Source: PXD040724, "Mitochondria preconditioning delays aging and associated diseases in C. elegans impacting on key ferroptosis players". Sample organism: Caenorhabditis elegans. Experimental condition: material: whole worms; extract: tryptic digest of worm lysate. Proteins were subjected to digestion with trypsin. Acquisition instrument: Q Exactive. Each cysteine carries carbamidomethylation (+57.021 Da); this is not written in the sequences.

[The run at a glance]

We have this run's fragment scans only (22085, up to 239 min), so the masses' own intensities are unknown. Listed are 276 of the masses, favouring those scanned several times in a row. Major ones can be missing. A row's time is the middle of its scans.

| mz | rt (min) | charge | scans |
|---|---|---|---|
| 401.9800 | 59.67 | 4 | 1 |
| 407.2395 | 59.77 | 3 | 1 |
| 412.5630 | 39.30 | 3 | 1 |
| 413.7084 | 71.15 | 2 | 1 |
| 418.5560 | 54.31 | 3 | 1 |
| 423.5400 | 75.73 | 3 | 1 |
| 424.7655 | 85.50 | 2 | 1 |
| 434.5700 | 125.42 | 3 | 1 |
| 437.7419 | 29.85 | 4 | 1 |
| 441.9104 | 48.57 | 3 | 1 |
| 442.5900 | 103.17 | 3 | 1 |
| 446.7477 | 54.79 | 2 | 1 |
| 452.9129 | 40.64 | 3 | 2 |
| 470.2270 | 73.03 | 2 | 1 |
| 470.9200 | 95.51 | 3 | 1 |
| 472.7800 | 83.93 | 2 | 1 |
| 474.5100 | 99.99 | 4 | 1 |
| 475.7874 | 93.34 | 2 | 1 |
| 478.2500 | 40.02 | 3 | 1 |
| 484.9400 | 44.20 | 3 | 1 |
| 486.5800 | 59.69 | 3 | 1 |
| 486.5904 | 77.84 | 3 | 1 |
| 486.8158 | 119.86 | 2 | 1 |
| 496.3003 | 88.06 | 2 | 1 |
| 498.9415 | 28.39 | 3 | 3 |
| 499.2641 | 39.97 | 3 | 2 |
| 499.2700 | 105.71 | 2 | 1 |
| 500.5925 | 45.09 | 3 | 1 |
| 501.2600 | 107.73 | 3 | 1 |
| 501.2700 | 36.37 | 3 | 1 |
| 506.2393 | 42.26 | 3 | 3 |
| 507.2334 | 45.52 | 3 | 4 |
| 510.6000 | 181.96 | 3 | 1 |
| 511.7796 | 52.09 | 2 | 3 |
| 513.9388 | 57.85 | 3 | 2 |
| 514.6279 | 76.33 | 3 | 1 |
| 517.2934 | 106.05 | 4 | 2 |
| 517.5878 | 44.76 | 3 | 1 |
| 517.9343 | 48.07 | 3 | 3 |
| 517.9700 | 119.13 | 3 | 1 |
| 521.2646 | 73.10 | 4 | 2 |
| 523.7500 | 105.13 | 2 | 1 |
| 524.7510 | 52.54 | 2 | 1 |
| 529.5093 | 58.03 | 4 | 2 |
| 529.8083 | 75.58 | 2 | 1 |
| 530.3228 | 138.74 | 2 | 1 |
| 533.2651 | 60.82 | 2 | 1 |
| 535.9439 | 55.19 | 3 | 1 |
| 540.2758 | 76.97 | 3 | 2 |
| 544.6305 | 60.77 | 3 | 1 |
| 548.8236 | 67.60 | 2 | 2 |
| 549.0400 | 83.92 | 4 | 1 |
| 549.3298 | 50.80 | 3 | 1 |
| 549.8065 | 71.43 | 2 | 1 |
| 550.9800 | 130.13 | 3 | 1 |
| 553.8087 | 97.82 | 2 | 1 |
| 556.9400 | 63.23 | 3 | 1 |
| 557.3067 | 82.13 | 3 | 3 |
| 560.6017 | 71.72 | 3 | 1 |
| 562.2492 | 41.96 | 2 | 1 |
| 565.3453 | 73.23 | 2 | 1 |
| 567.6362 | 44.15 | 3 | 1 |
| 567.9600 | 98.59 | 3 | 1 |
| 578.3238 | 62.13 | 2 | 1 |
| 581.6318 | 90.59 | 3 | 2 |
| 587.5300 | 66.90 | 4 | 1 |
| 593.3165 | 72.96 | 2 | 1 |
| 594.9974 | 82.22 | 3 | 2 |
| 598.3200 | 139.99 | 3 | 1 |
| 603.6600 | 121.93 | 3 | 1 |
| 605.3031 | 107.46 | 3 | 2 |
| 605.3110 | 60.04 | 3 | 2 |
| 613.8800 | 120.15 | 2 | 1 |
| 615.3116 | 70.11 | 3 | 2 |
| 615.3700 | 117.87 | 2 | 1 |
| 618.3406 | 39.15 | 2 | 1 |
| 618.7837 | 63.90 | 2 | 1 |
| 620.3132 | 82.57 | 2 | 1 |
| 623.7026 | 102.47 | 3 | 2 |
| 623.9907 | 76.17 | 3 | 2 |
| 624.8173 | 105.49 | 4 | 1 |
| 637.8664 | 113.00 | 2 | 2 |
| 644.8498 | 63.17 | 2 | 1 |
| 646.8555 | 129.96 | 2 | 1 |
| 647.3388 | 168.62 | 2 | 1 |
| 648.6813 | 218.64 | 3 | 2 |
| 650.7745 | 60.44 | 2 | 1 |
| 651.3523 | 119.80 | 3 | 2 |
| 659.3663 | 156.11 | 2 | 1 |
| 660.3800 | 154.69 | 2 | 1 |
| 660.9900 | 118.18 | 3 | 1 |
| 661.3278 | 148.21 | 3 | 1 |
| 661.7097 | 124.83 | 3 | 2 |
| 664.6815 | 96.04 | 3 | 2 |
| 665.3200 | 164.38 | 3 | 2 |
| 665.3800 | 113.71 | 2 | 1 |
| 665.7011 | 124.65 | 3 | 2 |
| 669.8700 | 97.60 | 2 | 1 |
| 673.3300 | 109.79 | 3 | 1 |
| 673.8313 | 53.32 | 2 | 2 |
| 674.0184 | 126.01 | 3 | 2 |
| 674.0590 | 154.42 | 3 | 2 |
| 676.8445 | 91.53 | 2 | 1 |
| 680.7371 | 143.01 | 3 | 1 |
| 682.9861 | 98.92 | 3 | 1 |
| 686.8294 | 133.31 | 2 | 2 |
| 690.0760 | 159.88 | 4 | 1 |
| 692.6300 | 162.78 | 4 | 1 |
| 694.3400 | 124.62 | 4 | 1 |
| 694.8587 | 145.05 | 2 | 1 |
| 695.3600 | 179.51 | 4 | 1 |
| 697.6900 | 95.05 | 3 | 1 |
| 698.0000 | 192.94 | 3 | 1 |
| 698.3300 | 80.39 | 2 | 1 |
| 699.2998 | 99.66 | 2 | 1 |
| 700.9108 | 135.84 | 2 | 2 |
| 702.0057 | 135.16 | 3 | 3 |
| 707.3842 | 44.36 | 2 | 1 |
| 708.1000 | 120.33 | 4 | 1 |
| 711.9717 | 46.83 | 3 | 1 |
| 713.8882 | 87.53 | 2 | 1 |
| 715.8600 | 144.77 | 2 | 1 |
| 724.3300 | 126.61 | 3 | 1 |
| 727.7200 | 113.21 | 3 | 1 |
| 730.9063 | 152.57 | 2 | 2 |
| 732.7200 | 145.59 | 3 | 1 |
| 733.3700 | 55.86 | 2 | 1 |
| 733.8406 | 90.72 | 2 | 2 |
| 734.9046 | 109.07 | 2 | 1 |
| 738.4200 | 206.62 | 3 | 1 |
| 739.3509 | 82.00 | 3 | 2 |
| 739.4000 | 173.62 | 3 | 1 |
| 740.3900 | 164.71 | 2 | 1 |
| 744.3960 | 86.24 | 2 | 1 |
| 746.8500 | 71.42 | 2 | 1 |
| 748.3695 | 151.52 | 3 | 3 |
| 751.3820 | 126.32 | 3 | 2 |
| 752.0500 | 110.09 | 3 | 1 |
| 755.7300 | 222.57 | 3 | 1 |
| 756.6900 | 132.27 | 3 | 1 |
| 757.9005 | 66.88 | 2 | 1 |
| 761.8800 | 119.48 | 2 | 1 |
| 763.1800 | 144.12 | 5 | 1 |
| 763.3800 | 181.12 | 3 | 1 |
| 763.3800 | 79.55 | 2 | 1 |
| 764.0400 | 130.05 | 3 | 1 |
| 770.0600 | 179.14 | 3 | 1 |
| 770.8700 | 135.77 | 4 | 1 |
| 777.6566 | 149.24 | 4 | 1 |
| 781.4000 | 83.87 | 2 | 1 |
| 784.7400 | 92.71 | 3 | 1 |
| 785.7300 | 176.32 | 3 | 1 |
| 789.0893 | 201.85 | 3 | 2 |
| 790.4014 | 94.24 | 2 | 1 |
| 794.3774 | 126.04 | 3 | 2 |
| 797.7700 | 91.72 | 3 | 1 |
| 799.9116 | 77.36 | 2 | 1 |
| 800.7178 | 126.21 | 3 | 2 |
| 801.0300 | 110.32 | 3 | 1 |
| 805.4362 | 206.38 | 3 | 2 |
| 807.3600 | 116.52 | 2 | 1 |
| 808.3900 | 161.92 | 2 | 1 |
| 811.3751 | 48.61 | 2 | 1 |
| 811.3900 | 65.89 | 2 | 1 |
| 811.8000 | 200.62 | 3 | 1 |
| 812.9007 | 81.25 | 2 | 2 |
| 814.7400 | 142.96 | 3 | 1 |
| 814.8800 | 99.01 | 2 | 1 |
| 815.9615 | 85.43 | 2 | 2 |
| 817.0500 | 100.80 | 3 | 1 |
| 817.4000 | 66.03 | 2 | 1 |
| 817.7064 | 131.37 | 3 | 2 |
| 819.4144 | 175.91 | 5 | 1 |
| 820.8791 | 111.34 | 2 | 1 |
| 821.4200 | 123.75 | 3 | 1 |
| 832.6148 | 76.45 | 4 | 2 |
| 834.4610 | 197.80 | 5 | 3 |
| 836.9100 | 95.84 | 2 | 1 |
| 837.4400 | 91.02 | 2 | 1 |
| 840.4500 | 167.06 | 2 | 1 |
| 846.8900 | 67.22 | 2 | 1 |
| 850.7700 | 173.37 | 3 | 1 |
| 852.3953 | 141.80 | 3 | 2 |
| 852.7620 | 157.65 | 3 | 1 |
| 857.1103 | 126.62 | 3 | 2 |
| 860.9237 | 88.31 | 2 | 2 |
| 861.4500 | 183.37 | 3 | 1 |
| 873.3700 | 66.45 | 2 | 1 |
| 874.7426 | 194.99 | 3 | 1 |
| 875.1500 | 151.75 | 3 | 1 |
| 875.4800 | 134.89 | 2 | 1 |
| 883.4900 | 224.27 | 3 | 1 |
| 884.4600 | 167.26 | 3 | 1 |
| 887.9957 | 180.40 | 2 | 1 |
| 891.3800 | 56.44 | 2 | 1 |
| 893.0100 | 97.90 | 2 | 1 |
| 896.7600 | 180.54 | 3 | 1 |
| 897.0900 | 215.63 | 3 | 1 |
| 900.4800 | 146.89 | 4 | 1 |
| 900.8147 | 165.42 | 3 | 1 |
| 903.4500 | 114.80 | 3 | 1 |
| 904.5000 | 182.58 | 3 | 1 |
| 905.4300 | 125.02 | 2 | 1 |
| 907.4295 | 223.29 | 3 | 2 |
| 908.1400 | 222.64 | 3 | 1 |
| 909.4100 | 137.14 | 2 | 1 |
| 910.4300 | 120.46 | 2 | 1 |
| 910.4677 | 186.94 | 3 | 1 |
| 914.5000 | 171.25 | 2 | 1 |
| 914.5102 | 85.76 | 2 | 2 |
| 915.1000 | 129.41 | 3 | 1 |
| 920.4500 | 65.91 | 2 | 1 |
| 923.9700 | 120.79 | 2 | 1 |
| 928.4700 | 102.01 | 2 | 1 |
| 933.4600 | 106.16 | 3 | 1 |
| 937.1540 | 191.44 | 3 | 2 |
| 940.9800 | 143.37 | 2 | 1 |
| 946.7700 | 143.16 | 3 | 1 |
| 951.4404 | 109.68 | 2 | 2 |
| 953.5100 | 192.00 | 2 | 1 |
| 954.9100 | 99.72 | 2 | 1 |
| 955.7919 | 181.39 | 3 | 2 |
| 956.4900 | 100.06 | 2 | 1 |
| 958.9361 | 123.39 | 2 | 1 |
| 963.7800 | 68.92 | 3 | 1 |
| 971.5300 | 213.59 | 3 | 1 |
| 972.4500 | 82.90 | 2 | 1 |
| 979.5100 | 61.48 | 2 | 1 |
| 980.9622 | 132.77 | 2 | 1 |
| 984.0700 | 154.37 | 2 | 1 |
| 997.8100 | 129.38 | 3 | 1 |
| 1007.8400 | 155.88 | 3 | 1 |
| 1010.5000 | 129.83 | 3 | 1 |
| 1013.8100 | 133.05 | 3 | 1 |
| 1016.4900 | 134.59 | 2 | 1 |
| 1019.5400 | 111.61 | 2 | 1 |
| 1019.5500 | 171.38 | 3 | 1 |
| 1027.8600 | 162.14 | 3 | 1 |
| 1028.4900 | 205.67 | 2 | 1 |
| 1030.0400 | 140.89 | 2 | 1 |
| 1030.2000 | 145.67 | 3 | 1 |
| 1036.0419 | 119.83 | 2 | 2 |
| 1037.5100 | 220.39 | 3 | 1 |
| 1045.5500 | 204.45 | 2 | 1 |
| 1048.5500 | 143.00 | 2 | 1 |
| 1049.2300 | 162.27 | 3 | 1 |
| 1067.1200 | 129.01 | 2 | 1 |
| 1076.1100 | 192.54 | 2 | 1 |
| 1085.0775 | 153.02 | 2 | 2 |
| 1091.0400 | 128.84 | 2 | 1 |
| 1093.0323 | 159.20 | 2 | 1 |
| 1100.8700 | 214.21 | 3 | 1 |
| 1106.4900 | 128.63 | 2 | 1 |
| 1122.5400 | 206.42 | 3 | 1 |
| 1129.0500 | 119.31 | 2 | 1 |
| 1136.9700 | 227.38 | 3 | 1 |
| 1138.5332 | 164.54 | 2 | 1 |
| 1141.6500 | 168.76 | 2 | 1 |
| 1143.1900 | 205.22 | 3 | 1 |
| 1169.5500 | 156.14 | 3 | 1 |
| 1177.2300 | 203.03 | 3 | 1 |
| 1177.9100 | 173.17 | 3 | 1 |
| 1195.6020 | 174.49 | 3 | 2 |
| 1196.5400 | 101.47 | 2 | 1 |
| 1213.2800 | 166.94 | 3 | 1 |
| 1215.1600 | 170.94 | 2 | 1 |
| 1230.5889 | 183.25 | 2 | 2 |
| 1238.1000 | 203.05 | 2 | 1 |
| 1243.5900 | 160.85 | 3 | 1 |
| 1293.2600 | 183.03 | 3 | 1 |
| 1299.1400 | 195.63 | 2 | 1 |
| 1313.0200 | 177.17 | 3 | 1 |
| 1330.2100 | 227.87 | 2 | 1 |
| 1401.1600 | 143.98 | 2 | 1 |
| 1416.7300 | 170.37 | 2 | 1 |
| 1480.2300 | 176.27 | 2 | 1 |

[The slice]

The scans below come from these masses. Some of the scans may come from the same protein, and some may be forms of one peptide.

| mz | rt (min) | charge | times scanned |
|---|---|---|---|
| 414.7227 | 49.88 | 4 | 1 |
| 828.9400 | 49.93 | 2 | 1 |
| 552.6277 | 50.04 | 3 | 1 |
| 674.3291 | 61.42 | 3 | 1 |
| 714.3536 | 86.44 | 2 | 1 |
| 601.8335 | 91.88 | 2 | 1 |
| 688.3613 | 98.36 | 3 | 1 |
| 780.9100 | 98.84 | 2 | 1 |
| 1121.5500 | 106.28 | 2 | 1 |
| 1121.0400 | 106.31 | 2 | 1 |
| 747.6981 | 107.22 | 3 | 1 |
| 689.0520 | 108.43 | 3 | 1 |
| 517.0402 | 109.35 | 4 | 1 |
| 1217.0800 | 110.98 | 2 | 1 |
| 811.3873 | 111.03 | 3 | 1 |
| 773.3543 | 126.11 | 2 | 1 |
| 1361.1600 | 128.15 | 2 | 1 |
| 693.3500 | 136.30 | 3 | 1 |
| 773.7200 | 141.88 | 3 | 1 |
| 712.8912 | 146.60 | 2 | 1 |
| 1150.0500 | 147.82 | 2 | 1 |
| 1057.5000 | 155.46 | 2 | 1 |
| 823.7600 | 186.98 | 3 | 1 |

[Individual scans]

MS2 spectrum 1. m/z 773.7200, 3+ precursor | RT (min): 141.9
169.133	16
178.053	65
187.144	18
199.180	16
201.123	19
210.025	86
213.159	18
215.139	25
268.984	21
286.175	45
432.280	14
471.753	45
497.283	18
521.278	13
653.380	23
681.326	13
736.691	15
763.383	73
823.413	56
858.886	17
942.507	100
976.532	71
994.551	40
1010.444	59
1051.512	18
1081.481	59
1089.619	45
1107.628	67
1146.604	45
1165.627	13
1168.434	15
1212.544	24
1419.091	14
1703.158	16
What each peak is:
  432.28 y4
  763.38 y7 +SED
  1010.44 y9 +SC
  1081.48 y10 +A
  213.16 b2 +VI
  497.28 b4 +FH
  994.55 b8
  1107.63 b9 +I
  976.53 b8-H2O
  1089.62 b9-H2O
  187.14 internal TI-CO
  215.14 internal TI
  286.18 internal ATI
ID: VIFHPLWTIMASCSEDATIK
Probability correct: 90%
Protein: Lissencephaly-1 homolog (lis-1, Q9NDC9)

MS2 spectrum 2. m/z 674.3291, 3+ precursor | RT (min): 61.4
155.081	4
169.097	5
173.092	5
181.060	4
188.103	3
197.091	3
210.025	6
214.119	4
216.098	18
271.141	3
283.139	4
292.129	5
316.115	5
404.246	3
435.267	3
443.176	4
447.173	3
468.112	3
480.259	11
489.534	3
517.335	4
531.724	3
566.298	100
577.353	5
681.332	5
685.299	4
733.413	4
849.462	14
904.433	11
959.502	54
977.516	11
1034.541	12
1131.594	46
What each peak is:
  404.25 y3 +EKK
  517.34 y4 +I
  733.41 y6 +SE
  959.50 y8 +PE
  480.26 y8^2
  904.43 y15^2
  214.12 b2 +VN
  271.14 b3 +G
  681.33 y11-H2O^2
  197.09 b2-NH3
  316.12 internal GEE
  443.18 internal PESE
ID: VNGEEIEYQPESEIEKK
Probability correct: 90%
Protein: Vitellogenin-6 (vit-6, P18948)

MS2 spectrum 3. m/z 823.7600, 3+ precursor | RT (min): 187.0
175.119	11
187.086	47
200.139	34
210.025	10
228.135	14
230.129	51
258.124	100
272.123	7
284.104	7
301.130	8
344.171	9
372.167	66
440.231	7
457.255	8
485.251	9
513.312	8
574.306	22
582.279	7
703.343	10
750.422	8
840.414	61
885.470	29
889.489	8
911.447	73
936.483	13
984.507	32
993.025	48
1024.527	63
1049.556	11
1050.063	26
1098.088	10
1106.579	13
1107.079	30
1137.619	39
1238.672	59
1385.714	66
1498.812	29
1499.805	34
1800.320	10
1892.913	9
What each peak is:
  175.12 y1 +R
  574.31 y4 +NWV
  703.34 y5 +E
  840.41 y6 +H
  911.45 y7 +A
  1024.53 y8 +L
  1137.62 y9 +L
  1238.67 y10 +T
  1385.71 y11 +F
  1498.81 y12 +L
  885.47 y15^2 +GDV
  993.03 y17^2 +NT
  1049.56 y18^2 +I
  1106.58 y19^2 +N
  258.12 b2 +AW
  372.17 b3 +N
  485.25 b4 +I
  984.51 y17-NH3^2
  230.13 a2
  344.17 a3
  457.26 a4
  200.14 internal NI-CO
  228.14 internal NI
  272.12 internal GDV
  301.13 internal WN
  1050.06 y18^2 isotope
  1107.08 y19^2 isotope
  1499.81 y12 isotope
ID: AWNINTGDVLFTLLAHENWVR
Probability correct: 99%
Protein: Lissencephaly-1 homolog (lis-1, Q9NDC9)

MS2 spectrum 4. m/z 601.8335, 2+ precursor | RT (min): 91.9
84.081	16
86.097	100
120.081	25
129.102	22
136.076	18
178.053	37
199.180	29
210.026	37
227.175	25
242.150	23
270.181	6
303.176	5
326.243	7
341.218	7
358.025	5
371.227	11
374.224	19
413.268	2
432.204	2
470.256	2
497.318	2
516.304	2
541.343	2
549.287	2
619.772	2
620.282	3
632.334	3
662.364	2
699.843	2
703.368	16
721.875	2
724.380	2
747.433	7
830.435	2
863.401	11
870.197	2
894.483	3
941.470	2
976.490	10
What each peak is:
  303.18 y3 +GAR
  632.33 y6 +TID
  703.37 y7 +A
  863.40 y8 +C
  432.20 y8^2
  976.49 y9 +L
  227.18 b2 +LL
  199.18 a2
  86.10 imm. L/I
ID: LLLCATIDGAR
Probability correct: 99%
Protein: Amidohydrolase-related domain-containing protein (cpin-1, Q20166)

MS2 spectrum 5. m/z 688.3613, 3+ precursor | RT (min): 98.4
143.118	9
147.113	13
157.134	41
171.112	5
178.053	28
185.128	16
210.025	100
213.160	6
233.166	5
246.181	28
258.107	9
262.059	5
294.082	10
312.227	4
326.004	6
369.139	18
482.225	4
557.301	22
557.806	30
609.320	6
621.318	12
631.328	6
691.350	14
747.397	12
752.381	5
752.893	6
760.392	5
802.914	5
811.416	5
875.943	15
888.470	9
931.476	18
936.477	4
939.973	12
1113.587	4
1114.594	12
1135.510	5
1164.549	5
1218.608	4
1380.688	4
What each peak is:
  147.11 y1 +K
  246.18 y2 +V
  888.47 y8
  609.32 y11^2 +SLE
  1380.69 y12 +Y
  747.40 y13^2 +L
  811.42 y14^2 +Q
  875.94 y15^2 +E
  939.97 y16^2 +Q
  185.13 b2 +AL
  1113.59 y10-NH3
  802.91 y14-NH3^2
  157.13 a2
  258.11 internal QE
ID: ALQEQLYSLEKENGVDVK
Probability correct: 99%
Protein: Neuropeptide-like peptides nlp-40 (nlp-40, Q9N4D8)

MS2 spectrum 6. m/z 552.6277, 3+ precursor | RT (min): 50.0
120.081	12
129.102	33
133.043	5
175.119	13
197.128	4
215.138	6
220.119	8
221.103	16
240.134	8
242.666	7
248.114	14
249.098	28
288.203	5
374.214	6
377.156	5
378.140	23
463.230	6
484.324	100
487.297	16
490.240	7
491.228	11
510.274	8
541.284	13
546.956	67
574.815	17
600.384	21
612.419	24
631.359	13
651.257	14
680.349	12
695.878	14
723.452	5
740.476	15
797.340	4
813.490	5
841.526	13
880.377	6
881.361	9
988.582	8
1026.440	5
What each peak is:
  175.12 y1 +R
  288.20 y2 +L
  484.32 y4 +PV
  242.67 y4^2
  612.42 y5 +K
  740.48 y6 +Q
  841.53 y7 +T
  574.82 y9^2 +CF
  631.36 y10^2 +I
  695.88 y11^2 +E
  723.45 y6-NH3
  248.11 b2-H2O
  249.10 b2-NH3
  377.16 b3-H2O
  378.14 b3-NH3
  490.24 b4-H2O
  491.23 b4-NH3
  651.26 b5-NH3
  797.34 b6-H2O
  1026.44 b8-H2O
  546.96 precursor-NH3^3
  197.13 internal PV
  120.08 imm. F
  133.04 imm. C(cam)
ID: QHEICFTQKPVLR
Probability correct: 99%
Protein: Vitellogenin-6 (vit-6, P18948)

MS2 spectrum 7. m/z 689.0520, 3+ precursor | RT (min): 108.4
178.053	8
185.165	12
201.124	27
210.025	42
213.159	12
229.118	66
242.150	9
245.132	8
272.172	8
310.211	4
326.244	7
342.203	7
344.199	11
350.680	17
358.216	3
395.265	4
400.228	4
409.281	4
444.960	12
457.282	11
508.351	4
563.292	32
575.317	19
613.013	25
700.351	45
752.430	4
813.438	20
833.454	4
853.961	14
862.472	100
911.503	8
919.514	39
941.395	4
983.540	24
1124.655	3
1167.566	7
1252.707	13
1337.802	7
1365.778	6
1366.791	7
What each peak is:
  272.17 y2 +PR
  400.23 y3 +Q
  563.29 y4 +Y
  700.35 y5 +H
  350.68 y5^2
  813.44 y6 +I
  862.47 y14^2
  575.32 y14^3
  613.01 y15^3 +L
  983.54 y16^2 +E
  229.12 b2 +VE
  342.20 b3 +L
  1124.66 b10
  1252.71 b11 +Q
  1365.78 b12 +I
  833.45 b14^2 +HY
  853.96 y14-NH3^2
  201.12 a2
  1337.80 a12
  242.15 internal QI
  1366.79 b12 isotope
ID: VELPFRLPTAQIHYQPR
Probability correct: 99%
Protein: Vitellogenin-6 (vit-6, P18948)

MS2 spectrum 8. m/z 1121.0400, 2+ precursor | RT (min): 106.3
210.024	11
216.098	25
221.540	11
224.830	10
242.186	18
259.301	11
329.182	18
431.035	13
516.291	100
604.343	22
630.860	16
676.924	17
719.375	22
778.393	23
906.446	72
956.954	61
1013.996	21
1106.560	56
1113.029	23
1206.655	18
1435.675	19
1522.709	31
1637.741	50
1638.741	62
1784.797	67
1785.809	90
What each peak is:
  516.29 y5
  778.39 y7 +FD
  906.45 y8 +Q
  1106.56 y10 +TV
  1435.68 y13 +DDV
  1522.71 y14 +S
  1637.74 y15 +D
  1784.80 y16 +F
  956.95 y17^2 +K
  216.10 b2 +NT
  329.18 b3 +L
  604.34 b5 +KF
  719.38 b6 +D
  242.19 internal LK
  1638.74 y15 isotope
  1785.81 y16 isotope
ID: NTLKFDSDDVTVQFDGVNAR
Probability correct: 99%
Protein: Vitellogenin-6 (vit-6, P18948)

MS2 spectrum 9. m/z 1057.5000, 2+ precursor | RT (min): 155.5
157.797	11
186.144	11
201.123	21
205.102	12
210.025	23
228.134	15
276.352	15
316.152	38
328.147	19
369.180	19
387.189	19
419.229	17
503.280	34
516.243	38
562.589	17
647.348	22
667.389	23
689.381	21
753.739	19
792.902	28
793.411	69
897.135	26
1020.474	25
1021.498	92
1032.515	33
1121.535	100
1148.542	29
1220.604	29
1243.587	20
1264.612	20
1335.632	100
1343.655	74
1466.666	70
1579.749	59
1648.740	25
What each peak is: nothing assigned
ID: no peptide assigned

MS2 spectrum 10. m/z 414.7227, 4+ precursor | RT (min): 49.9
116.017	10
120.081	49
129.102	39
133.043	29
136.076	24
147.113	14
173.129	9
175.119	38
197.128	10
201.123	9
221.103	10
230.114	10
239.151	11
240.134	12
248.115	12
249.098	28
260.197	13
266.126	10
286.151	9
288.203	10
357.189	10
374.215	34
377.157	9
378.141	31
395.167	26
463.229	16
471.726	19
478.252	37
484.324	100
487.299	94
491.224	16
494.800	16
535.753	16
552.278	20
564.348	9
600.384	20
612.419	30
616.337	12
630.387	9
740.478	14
Same neutral mass as scan 6, at another charge and at about the same time. Shared peaks include scan 6's y1, y2, y4, y5 and y6.
What each peak is:
  175.12 y1 +R
  288.20 y2 +L
  484.32 y4 +PV
  612.42 y5 +K
  740.48 y6 +Q
  494.80 y8^2 +FT
  266.13 b2 +QH
  395.17 b3 +E
  248.12 b2-H2O
  249.10 b2-NH3
  377.16 b3-H2O
  378.14 b3-NH3
  491.22 b4-NH3
  197.13 internal PV
  230.11 internal TQ
  120.08 imm. F
  133.04 imm. C(cam)
ID: QHEICFTQKPVLR
Probability correct: 99%
Protein: Vitellogenin-6 (vit-6, P18948)

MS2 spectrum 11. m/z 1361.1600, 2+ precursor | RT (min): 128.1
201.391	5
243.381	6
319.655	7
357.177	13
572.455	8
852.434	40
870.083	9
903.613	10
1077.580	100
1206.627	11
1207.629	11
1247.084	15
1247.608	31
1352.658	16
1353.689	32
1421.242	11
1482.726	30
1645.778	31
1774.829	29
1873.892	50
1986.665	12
What each peak is:
  852.43 y7
  1077.58 y9 +PK
  1206.63 y10 +E
  1353.69 y11 +F
  1482.73 y12 +E
  1645.78 y13 +Y
  1774.83 y14 +E
  1873.89 y15 +V
  1247.08 y20^2
  357.18 b3 +LDQ
  1352.66 precursor-NH3^2
  1207.63 y10 isotope
ID: LDQYQTVVEYEFEPKPAQYFAR
Probability correct: 90%
Protein: Vitellogenin-6 (vit-6, P18948)

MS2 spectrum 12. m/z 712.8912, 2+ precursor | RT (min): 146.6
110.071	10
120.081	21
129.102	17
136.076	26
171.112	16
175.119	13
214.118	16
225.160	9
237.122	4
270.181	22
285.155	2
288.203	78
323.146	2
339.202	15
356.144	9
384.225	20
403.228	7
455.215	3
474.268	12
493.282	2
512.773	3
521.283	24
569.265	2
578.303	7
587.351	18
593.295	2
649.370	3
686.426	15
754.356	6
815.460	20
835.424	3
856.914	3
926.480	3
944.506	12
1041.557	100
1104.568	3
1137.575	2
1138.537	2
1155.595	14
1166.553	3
What each peak is:
  175.12 y1 +R
  288.20 y2 +L
  403.23 y3 +D
  474.27 y4 +A
  587.35 y5 +L
  686.43 y6 +V
  815.46 y7 +E
  944.51 y8 +E
  1041.56 y9 +P
  521.28 y9^2
  1155.60 y10 +N
  578.30 y10^2
  171.11 b2 +LG
  270.18 b3 +V
  384.23 b4 +N
  1137.58 b11
  512.77 y9-NH3^2
  593.30 b6-NH3
  214.12 internal VN
  356.14 internal PEE
  455.22 internal PEEV
ID: LGVNPEEVLADLR
Probability correct: 99%
Protein: Neuropeptide-like peptides nlp-40 (nlp-40, Q9N4D8)

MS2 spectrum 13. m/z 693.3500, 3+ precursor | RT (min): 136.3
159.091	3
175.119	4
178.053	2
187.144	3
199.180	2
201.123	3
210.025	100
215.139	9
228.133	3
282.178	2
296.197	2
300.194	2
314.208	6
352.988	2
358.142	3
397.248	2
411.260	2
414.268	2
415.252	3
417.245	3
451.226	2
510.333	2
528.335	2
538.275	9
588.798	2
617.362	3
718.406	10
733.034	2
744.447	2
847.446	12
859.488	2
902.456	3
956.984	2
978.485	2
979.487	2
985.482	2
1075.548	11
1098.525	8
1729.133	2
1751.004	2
What each peak is:
  175.12 y1 +R
  417.25 y3 +LE
  617.36 y5 +TV
  718.41 y6 +T
  847.45 y7 +E
  978.49 y8 +M
  1075.55 y9 +P
  538.28 y9^2
  588.80 y10^2 +T
  215.14 b2 +LT
  314.21 b3 +V
  902.46 b8
  296.20 b3-H2O
  187.14 a2
  358.14 internal PME
  415.25 internal TTVL
  979.49 y8 isotope
ID: LTVNMTIETPMETTVLER
Probability correct: 90%
Protein: Vitellogenin-6 (vit-6, P18948)

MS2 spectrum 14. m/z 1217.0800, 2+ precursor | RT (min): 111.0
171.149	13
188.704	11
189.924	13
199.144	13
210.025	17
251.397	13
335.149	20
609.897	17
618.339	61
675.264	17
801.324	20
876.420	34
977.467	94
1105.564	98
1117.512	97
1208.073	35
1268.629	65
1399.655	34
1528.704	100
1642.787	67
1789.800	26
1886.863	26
What each peak is:
  335.15 y2 +CR
  618.34 y5 +GLI
  876.42 y7 +EE
  977.47 y8 +T
  1105.56 y9 +K
  1268.63 y10 +Y
  1399.66 y11 +M
  1528.70 y12 +E
  1117.51 y18^2
  199.14 b2 +VV
  171.15 a2
  1208.07 precursor-NH3^2
ID: VVYGENEIEMYKTEEGLICR as its M+1 isotope
Probability correct: 90%
Protein: Vitellogenin-6 (vit-6, P18948)

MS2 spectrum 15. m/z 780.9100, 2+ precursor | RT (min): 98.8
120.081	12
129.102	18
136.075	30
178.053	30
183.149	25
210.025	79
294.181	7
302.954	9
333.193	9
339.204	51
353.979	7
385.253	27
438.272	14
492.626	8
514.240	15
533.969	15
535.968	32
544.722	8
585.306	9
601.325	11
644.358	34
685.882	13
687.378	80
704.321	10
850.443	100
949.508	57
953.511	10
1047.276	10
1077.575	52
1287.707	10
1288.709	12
What each peak is:
  385.25 y3 +PLR
  687.38 y7
  850.44 y8 +Y
  949.51 y9 +V
  1077.58 y10 +Q
  1287.71 y12 +PL
  644.36 y12^2
  685.88 y13-H2O^2
  339.20 internal PLQ
  438.27 internal PLQV
  136.08 imm. Y
  1288.71 y12 isotope
ID: DGTPLQVYGSGTPLR
Probability correct: 90%
Protein: GDP-L-fucose synthase (ger-1, G5EER4)

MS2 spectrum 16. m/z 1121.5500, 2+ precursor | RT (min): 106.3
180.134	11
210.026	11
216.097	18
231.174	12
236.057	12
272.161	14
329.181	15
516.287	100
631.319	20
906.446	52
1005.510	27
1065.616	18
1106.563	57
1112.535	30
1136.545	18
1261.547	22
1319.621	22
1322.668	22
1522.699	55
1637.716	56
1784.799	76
What each peak is:
  516.29 y5
  631.32 y6 +D
  906.45 y8 +QF
  1005.51 y9 +V
  1106.56 y10 +T
  1522.70 y14
  1637.72 y15 +D
  1784.80 y16 +F
  216.10 b2 +NT
  329.18 b3 +L
  1112.54 precursor-NH3^2
ID: NTLKFDSDDVTVQFDGVNAR as its M+1 isotope
Probability correct: 99%
Protein: Vitellogenin-6 (vit-6, P18948)

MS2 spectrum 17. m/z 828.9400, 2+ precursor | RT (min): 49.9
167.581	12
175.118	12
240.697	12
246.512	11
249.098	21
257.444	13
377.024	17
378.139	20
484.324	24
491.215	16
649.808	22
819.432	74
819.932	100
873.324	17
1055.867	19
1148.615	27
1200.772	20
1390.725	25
What each peak is:
  175.12 y1 +R
  484.32 y4 +PVL
  1148.62 y9
  1390.73 y11 +EI
  249.10 b2-NH3
  378.14 b3-NH3
  819.43 precursor-H2O^2
  819.93 precursor-NH3^2
ID: QHEICFTQKPVLR as its M+1 isotope
Probability correct: 85%
Protein: Vitellogenin-6 (vit-6, P18948)

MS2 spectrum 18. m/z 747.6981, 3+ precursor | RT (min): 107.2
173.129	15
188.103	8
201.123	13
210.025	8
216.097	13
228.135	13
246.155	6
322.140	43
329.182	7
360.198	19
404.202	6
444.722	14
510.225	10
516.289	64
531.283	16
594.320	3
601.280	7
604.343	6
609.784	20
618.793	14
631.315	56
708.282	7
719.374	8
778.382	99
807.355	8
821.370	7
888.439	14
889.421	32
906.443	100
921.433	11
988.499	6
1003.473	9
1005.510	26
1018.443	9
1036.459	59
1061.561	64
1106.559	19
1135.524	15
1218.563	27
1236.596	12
The same neutral mass as scan 8, at another charge. Shared peaks include scan 8's b2, b3, b5, b6, y5, y7, y8 and y10.
What each peak is:
  246.16 y2 +AR
  360.20 y3 +N
  516.29 y5 +GV
  631.32 y6 +D
  778.38 y7 +F
  906.44 y8 +Q
  1005.51 y9 +V
  1106.56 y10 +T
  216.10 b2 +NT
  329.18 b3 +L
  604.34 b5 +KF
  719.37 b6 +D
  921.43 b8 +SD
  1036.46 b9 +D
  1135.52 b10 +V
  618.79 b11^2 +T
  888.44 y8-H2O
  889.42 y8-NH3
  444.72 y8-H2O^2
  1018.44 b9-H2O
  510.23 b9-NH3^2
  1218.56 b11-H2O
  609.78 b11-H2O^2
  188.10 a2
  173.13 internal VT-CO
  201.12 internal VT
  228.14 internal VQ
ID: NTLKFDSDDVTVQFDGVNAR
Probability correct: 99%
Protein: Vitellogenin-6 (vit-6, P18948)

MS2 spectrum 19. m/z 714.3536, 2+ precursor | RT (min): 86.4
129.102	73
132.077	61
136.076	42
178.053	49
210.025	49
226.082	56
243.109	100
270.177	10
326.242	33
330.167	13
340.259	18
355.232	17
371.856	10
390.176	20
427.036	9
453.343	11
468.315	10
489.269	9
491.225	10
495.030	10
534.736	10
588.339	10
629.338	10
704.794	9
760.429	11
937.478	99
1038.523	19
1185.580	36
What each peak is:
  937.48 y8
  1038.52 y9 +T
  1185.58 y10 +F
  243.11 b2 +NQ
  390.18 b3 +F
  491.23 b4 +T
  129.10 y1-H2O
  226.08 b2-NH3
  136.08 imm. Y
ID: NQFTPCYSVLAK
Probability correct: 90%
Protein: Vitellogenin-6 (vit-6, P18948)

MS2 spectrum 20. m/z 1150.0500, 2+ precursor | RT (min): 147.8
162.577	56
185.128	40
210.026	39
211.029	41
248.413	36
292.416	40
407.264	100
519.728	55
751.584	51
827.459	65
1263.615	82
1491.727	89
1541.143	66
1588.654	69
What each peak is:
  407.26 y3 +FLK
  827.46 y7
  1263.62 y11
  1491.73 y13 +NN
  185.13 b2 +AI
ID: AIAEYMQNNGYSESFSVFLK as its M+1 isotope
Probability correct: 85%
Protein: Lissencephaly-1 homolog (lis-1, Q9NDC9)

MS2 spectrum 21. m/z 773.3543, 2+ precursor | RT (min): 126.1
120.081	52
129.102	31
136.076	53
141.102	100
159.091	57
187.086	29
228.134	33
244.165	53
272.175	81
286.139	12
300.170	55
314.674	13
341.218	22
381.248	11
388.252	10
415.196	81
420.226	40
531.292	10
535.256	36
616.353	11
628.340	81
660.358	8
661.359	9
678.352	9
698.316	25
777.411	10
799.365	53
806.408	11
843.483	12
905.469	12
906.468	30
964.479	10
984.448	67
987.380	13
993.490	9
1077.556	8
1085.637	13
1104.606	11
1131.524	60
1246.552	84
What each peak is:
  420.23 y3 +CLK
  535.26 y4 +D
  698.32 y5 +Y
  799.37 y6 +T
  984.45 y8 +GQ
  1131.52 y9 +F
  1246.55 y10 +D
  300.17 b2 +LW
  415.20 b3 +D
  129.10 y1-H2O
  272.18 a2
  120.08 imm. F
  136.08 imm. Y
  159.09 imm. W
ID: LWDFGQTYDCLK
Probability correct: 99%
Protein: Lissencephaly-1 homolog (lis-1, Q9NDC9)

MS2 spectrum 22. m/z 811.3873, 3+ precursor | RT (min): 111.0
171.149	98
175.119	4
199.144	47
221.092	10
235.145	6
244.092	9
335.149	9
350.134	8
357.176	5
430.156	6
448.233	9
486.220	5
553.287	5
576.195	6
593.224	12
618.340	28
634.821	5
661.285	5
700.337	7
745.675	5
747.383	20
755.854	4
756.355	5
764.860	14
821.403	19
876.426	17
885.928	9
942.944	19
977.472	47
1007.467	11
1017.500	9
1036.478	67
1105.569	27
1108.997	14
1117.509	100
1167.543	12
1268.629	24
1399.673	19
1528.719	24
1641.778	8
What each peak is:
  175.12 y1 +R
  335.15 y2 +C
  448.23 y3 +I
  618.34 y5 +GL
  747.38 y6 +E
  876.43 y7 +E
  977.47 y8 +T
  1105.57 y9 +K
  553.29 y9^2
  1268.63 y10 +Y
  634.82 y10^2
  1399.67 y11 +M
  700.34 y11^2
  1528.72 y12 +E
  764.86 y12^2
  821.40 y13^2 +I
  885.93 y14^2 +E
  942.94 y15^2 +N
  1007.47 y16^2 +E
  1117.51 y18^2 +YG
  199.14 b2 +VV
  755.85 y12-H2O^2
  1109.00 y18-NH3^2
  171.15 a2
  221.09 internal YG
  244.09 internal EN
  350.13 internal YGE
  357.18 internal NEI
  430.16 internal GENE
  486.22 internal ENEI
  756.36 y12-H2O^2 isotope
ID: VVYGENEIEMYKTEEGLICR
Probability correct: 99%
Protein: Vitellogenin-6 (vit-6, P18948)

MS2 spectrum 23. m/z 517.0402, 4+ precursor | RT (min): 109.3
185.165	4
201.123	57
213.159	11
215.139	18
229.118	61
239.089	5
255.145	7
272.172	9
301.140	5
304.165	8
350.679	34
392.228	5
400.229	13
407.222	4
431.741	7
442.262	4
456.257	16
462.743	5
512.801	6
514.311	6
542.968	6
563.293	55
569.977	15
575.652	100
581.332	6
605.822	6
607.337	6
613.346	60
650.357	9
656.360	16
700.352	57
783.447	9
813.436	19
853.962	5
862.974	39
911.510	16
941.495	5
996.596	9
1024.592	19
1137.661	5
The same neutral mass as scan 7, in a different charge state. Recurring here: that scan's b2, y2, y3, y4, y5, y5^2 and y6.
What each peak is:
  272.17 y2 +PR
  400.23 y3 +Q
  563.29 y4 +Y
  700.35 y5 +H
  350.68 y5^2
  813.44 y6 +I
  407.22 y6^2
  941.50 y7 +Q
  605.82 y10^2 +PTA
  542.97 y13^3 +FRL
  431.74 y14^4 +P
  229.12 b2 +VE
  255.15 y2-NH3
  462.74 y7-NH3^2
  853.96 y14-NH3^2
  201.12 a2
  514.31 internal LPFR
ID: VELPFRLPTAQIHYQPR
Probability correct: 99%
Protein: Vitellogenin-6 (vit-6, P18948)

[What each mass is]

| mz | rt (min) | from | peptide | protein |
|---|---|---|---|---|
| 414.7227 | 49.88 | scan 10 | QHEICFTQKPVLR | vit-6 |
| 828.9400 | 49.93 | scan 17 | QHEICFTQKPVLR as its M+1 isotope | vit-6 |
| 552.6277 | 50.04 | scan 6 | QHEICFTQKPVLR | vit-6 |
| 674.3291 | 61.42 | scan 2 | VNGEEIEYQPESEIEKK | vit-6 |
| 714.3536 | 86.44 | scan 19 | NQFTPCYSVLAK | vit-6 |
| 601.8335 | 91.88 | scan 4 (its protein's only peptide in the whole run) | LLLCATIDGAR | cpin-1 (rests on one peptide) |
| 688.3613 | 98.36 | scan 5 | ALQEQLYSLEKENGVDVK | nlp-40 |
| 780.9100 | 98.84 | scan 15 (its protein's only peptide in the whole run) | DGTPLQVYGSGTPLR | ger-1 (rests on one peptide) |
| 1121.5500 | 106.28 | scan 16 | NTLKFDSDDVTVQFDGVNAR as its M+1 isotope | vit-6 |
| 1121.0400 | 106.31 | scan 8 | NTLKFDSDDVTVQFDGVNAR | vit-6 |
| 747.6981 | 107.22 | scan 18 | NTLKFDSDDVTVQFDGVNAR | vit-6 |
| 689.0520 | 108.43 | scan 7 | VELPFRLPTAQIHYQPR | vit-6 |
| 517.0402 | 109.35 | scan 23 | VELPFRLPTAQIHYQPR | vit-6 |
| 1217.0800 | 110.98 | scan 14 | VVYGENEIEMYKTEEGLICR as its M+1 isotope | vit-6 |
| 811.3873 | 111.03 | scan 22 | VVYGENEIEMYKTEEGLICR | vit-6 |
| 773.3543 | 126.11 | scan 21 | LWDFGQTYDCLK | lis-1 |
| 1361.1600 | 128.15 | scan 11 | LDQYQTVVEYEFEPKPAQYFAR | vit-6 |
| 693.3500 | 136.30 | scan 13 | LTVNMTIETPMETTVLER | vit-6 |
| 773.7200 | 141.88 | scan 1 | VIFHPLWTIMASCSEDATIK | lis-1 |
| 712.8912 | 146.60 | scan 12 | LGVNPEEVLADLR | nlp-40 |
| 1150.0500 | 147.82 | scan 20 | AIAEYMQNNGYSESFSVFLK as its M+1 isotope | lis-1 |
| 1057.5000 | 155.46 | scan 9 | unknown | - |
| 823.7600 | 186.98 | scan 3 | AWNINTGDVLFTLLAHENWVR | lis-1 |

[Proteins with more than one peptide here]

- Scans 1, 3, 20 and 21: 4 peptides of Lissencephaly-1 homolog (lis-1, Q9NDC9). These scans cover residues 14-33, 112-131, 174-185 and 316-336 of its 404 residues.
- Scans 2, 6, 7, 8, 10, 11, 13, 14, 16, 17, 18, 19, 22 and 23: 8 peptides of Vitellogenin-6 (vit-6, P18948). These scans cover residues 1221-1242, 1285-1319, 1359-1370, 1399-1435, 1445-1464 and 1565-1577 of its 1651 residues.
- Scans 5 and 12: 2 peptides of Neuropeptide-like peptides nlp-40 (nlp-40, Q9N4D8). These scans cover residues 31-48 and 105-117 of its 123 residues.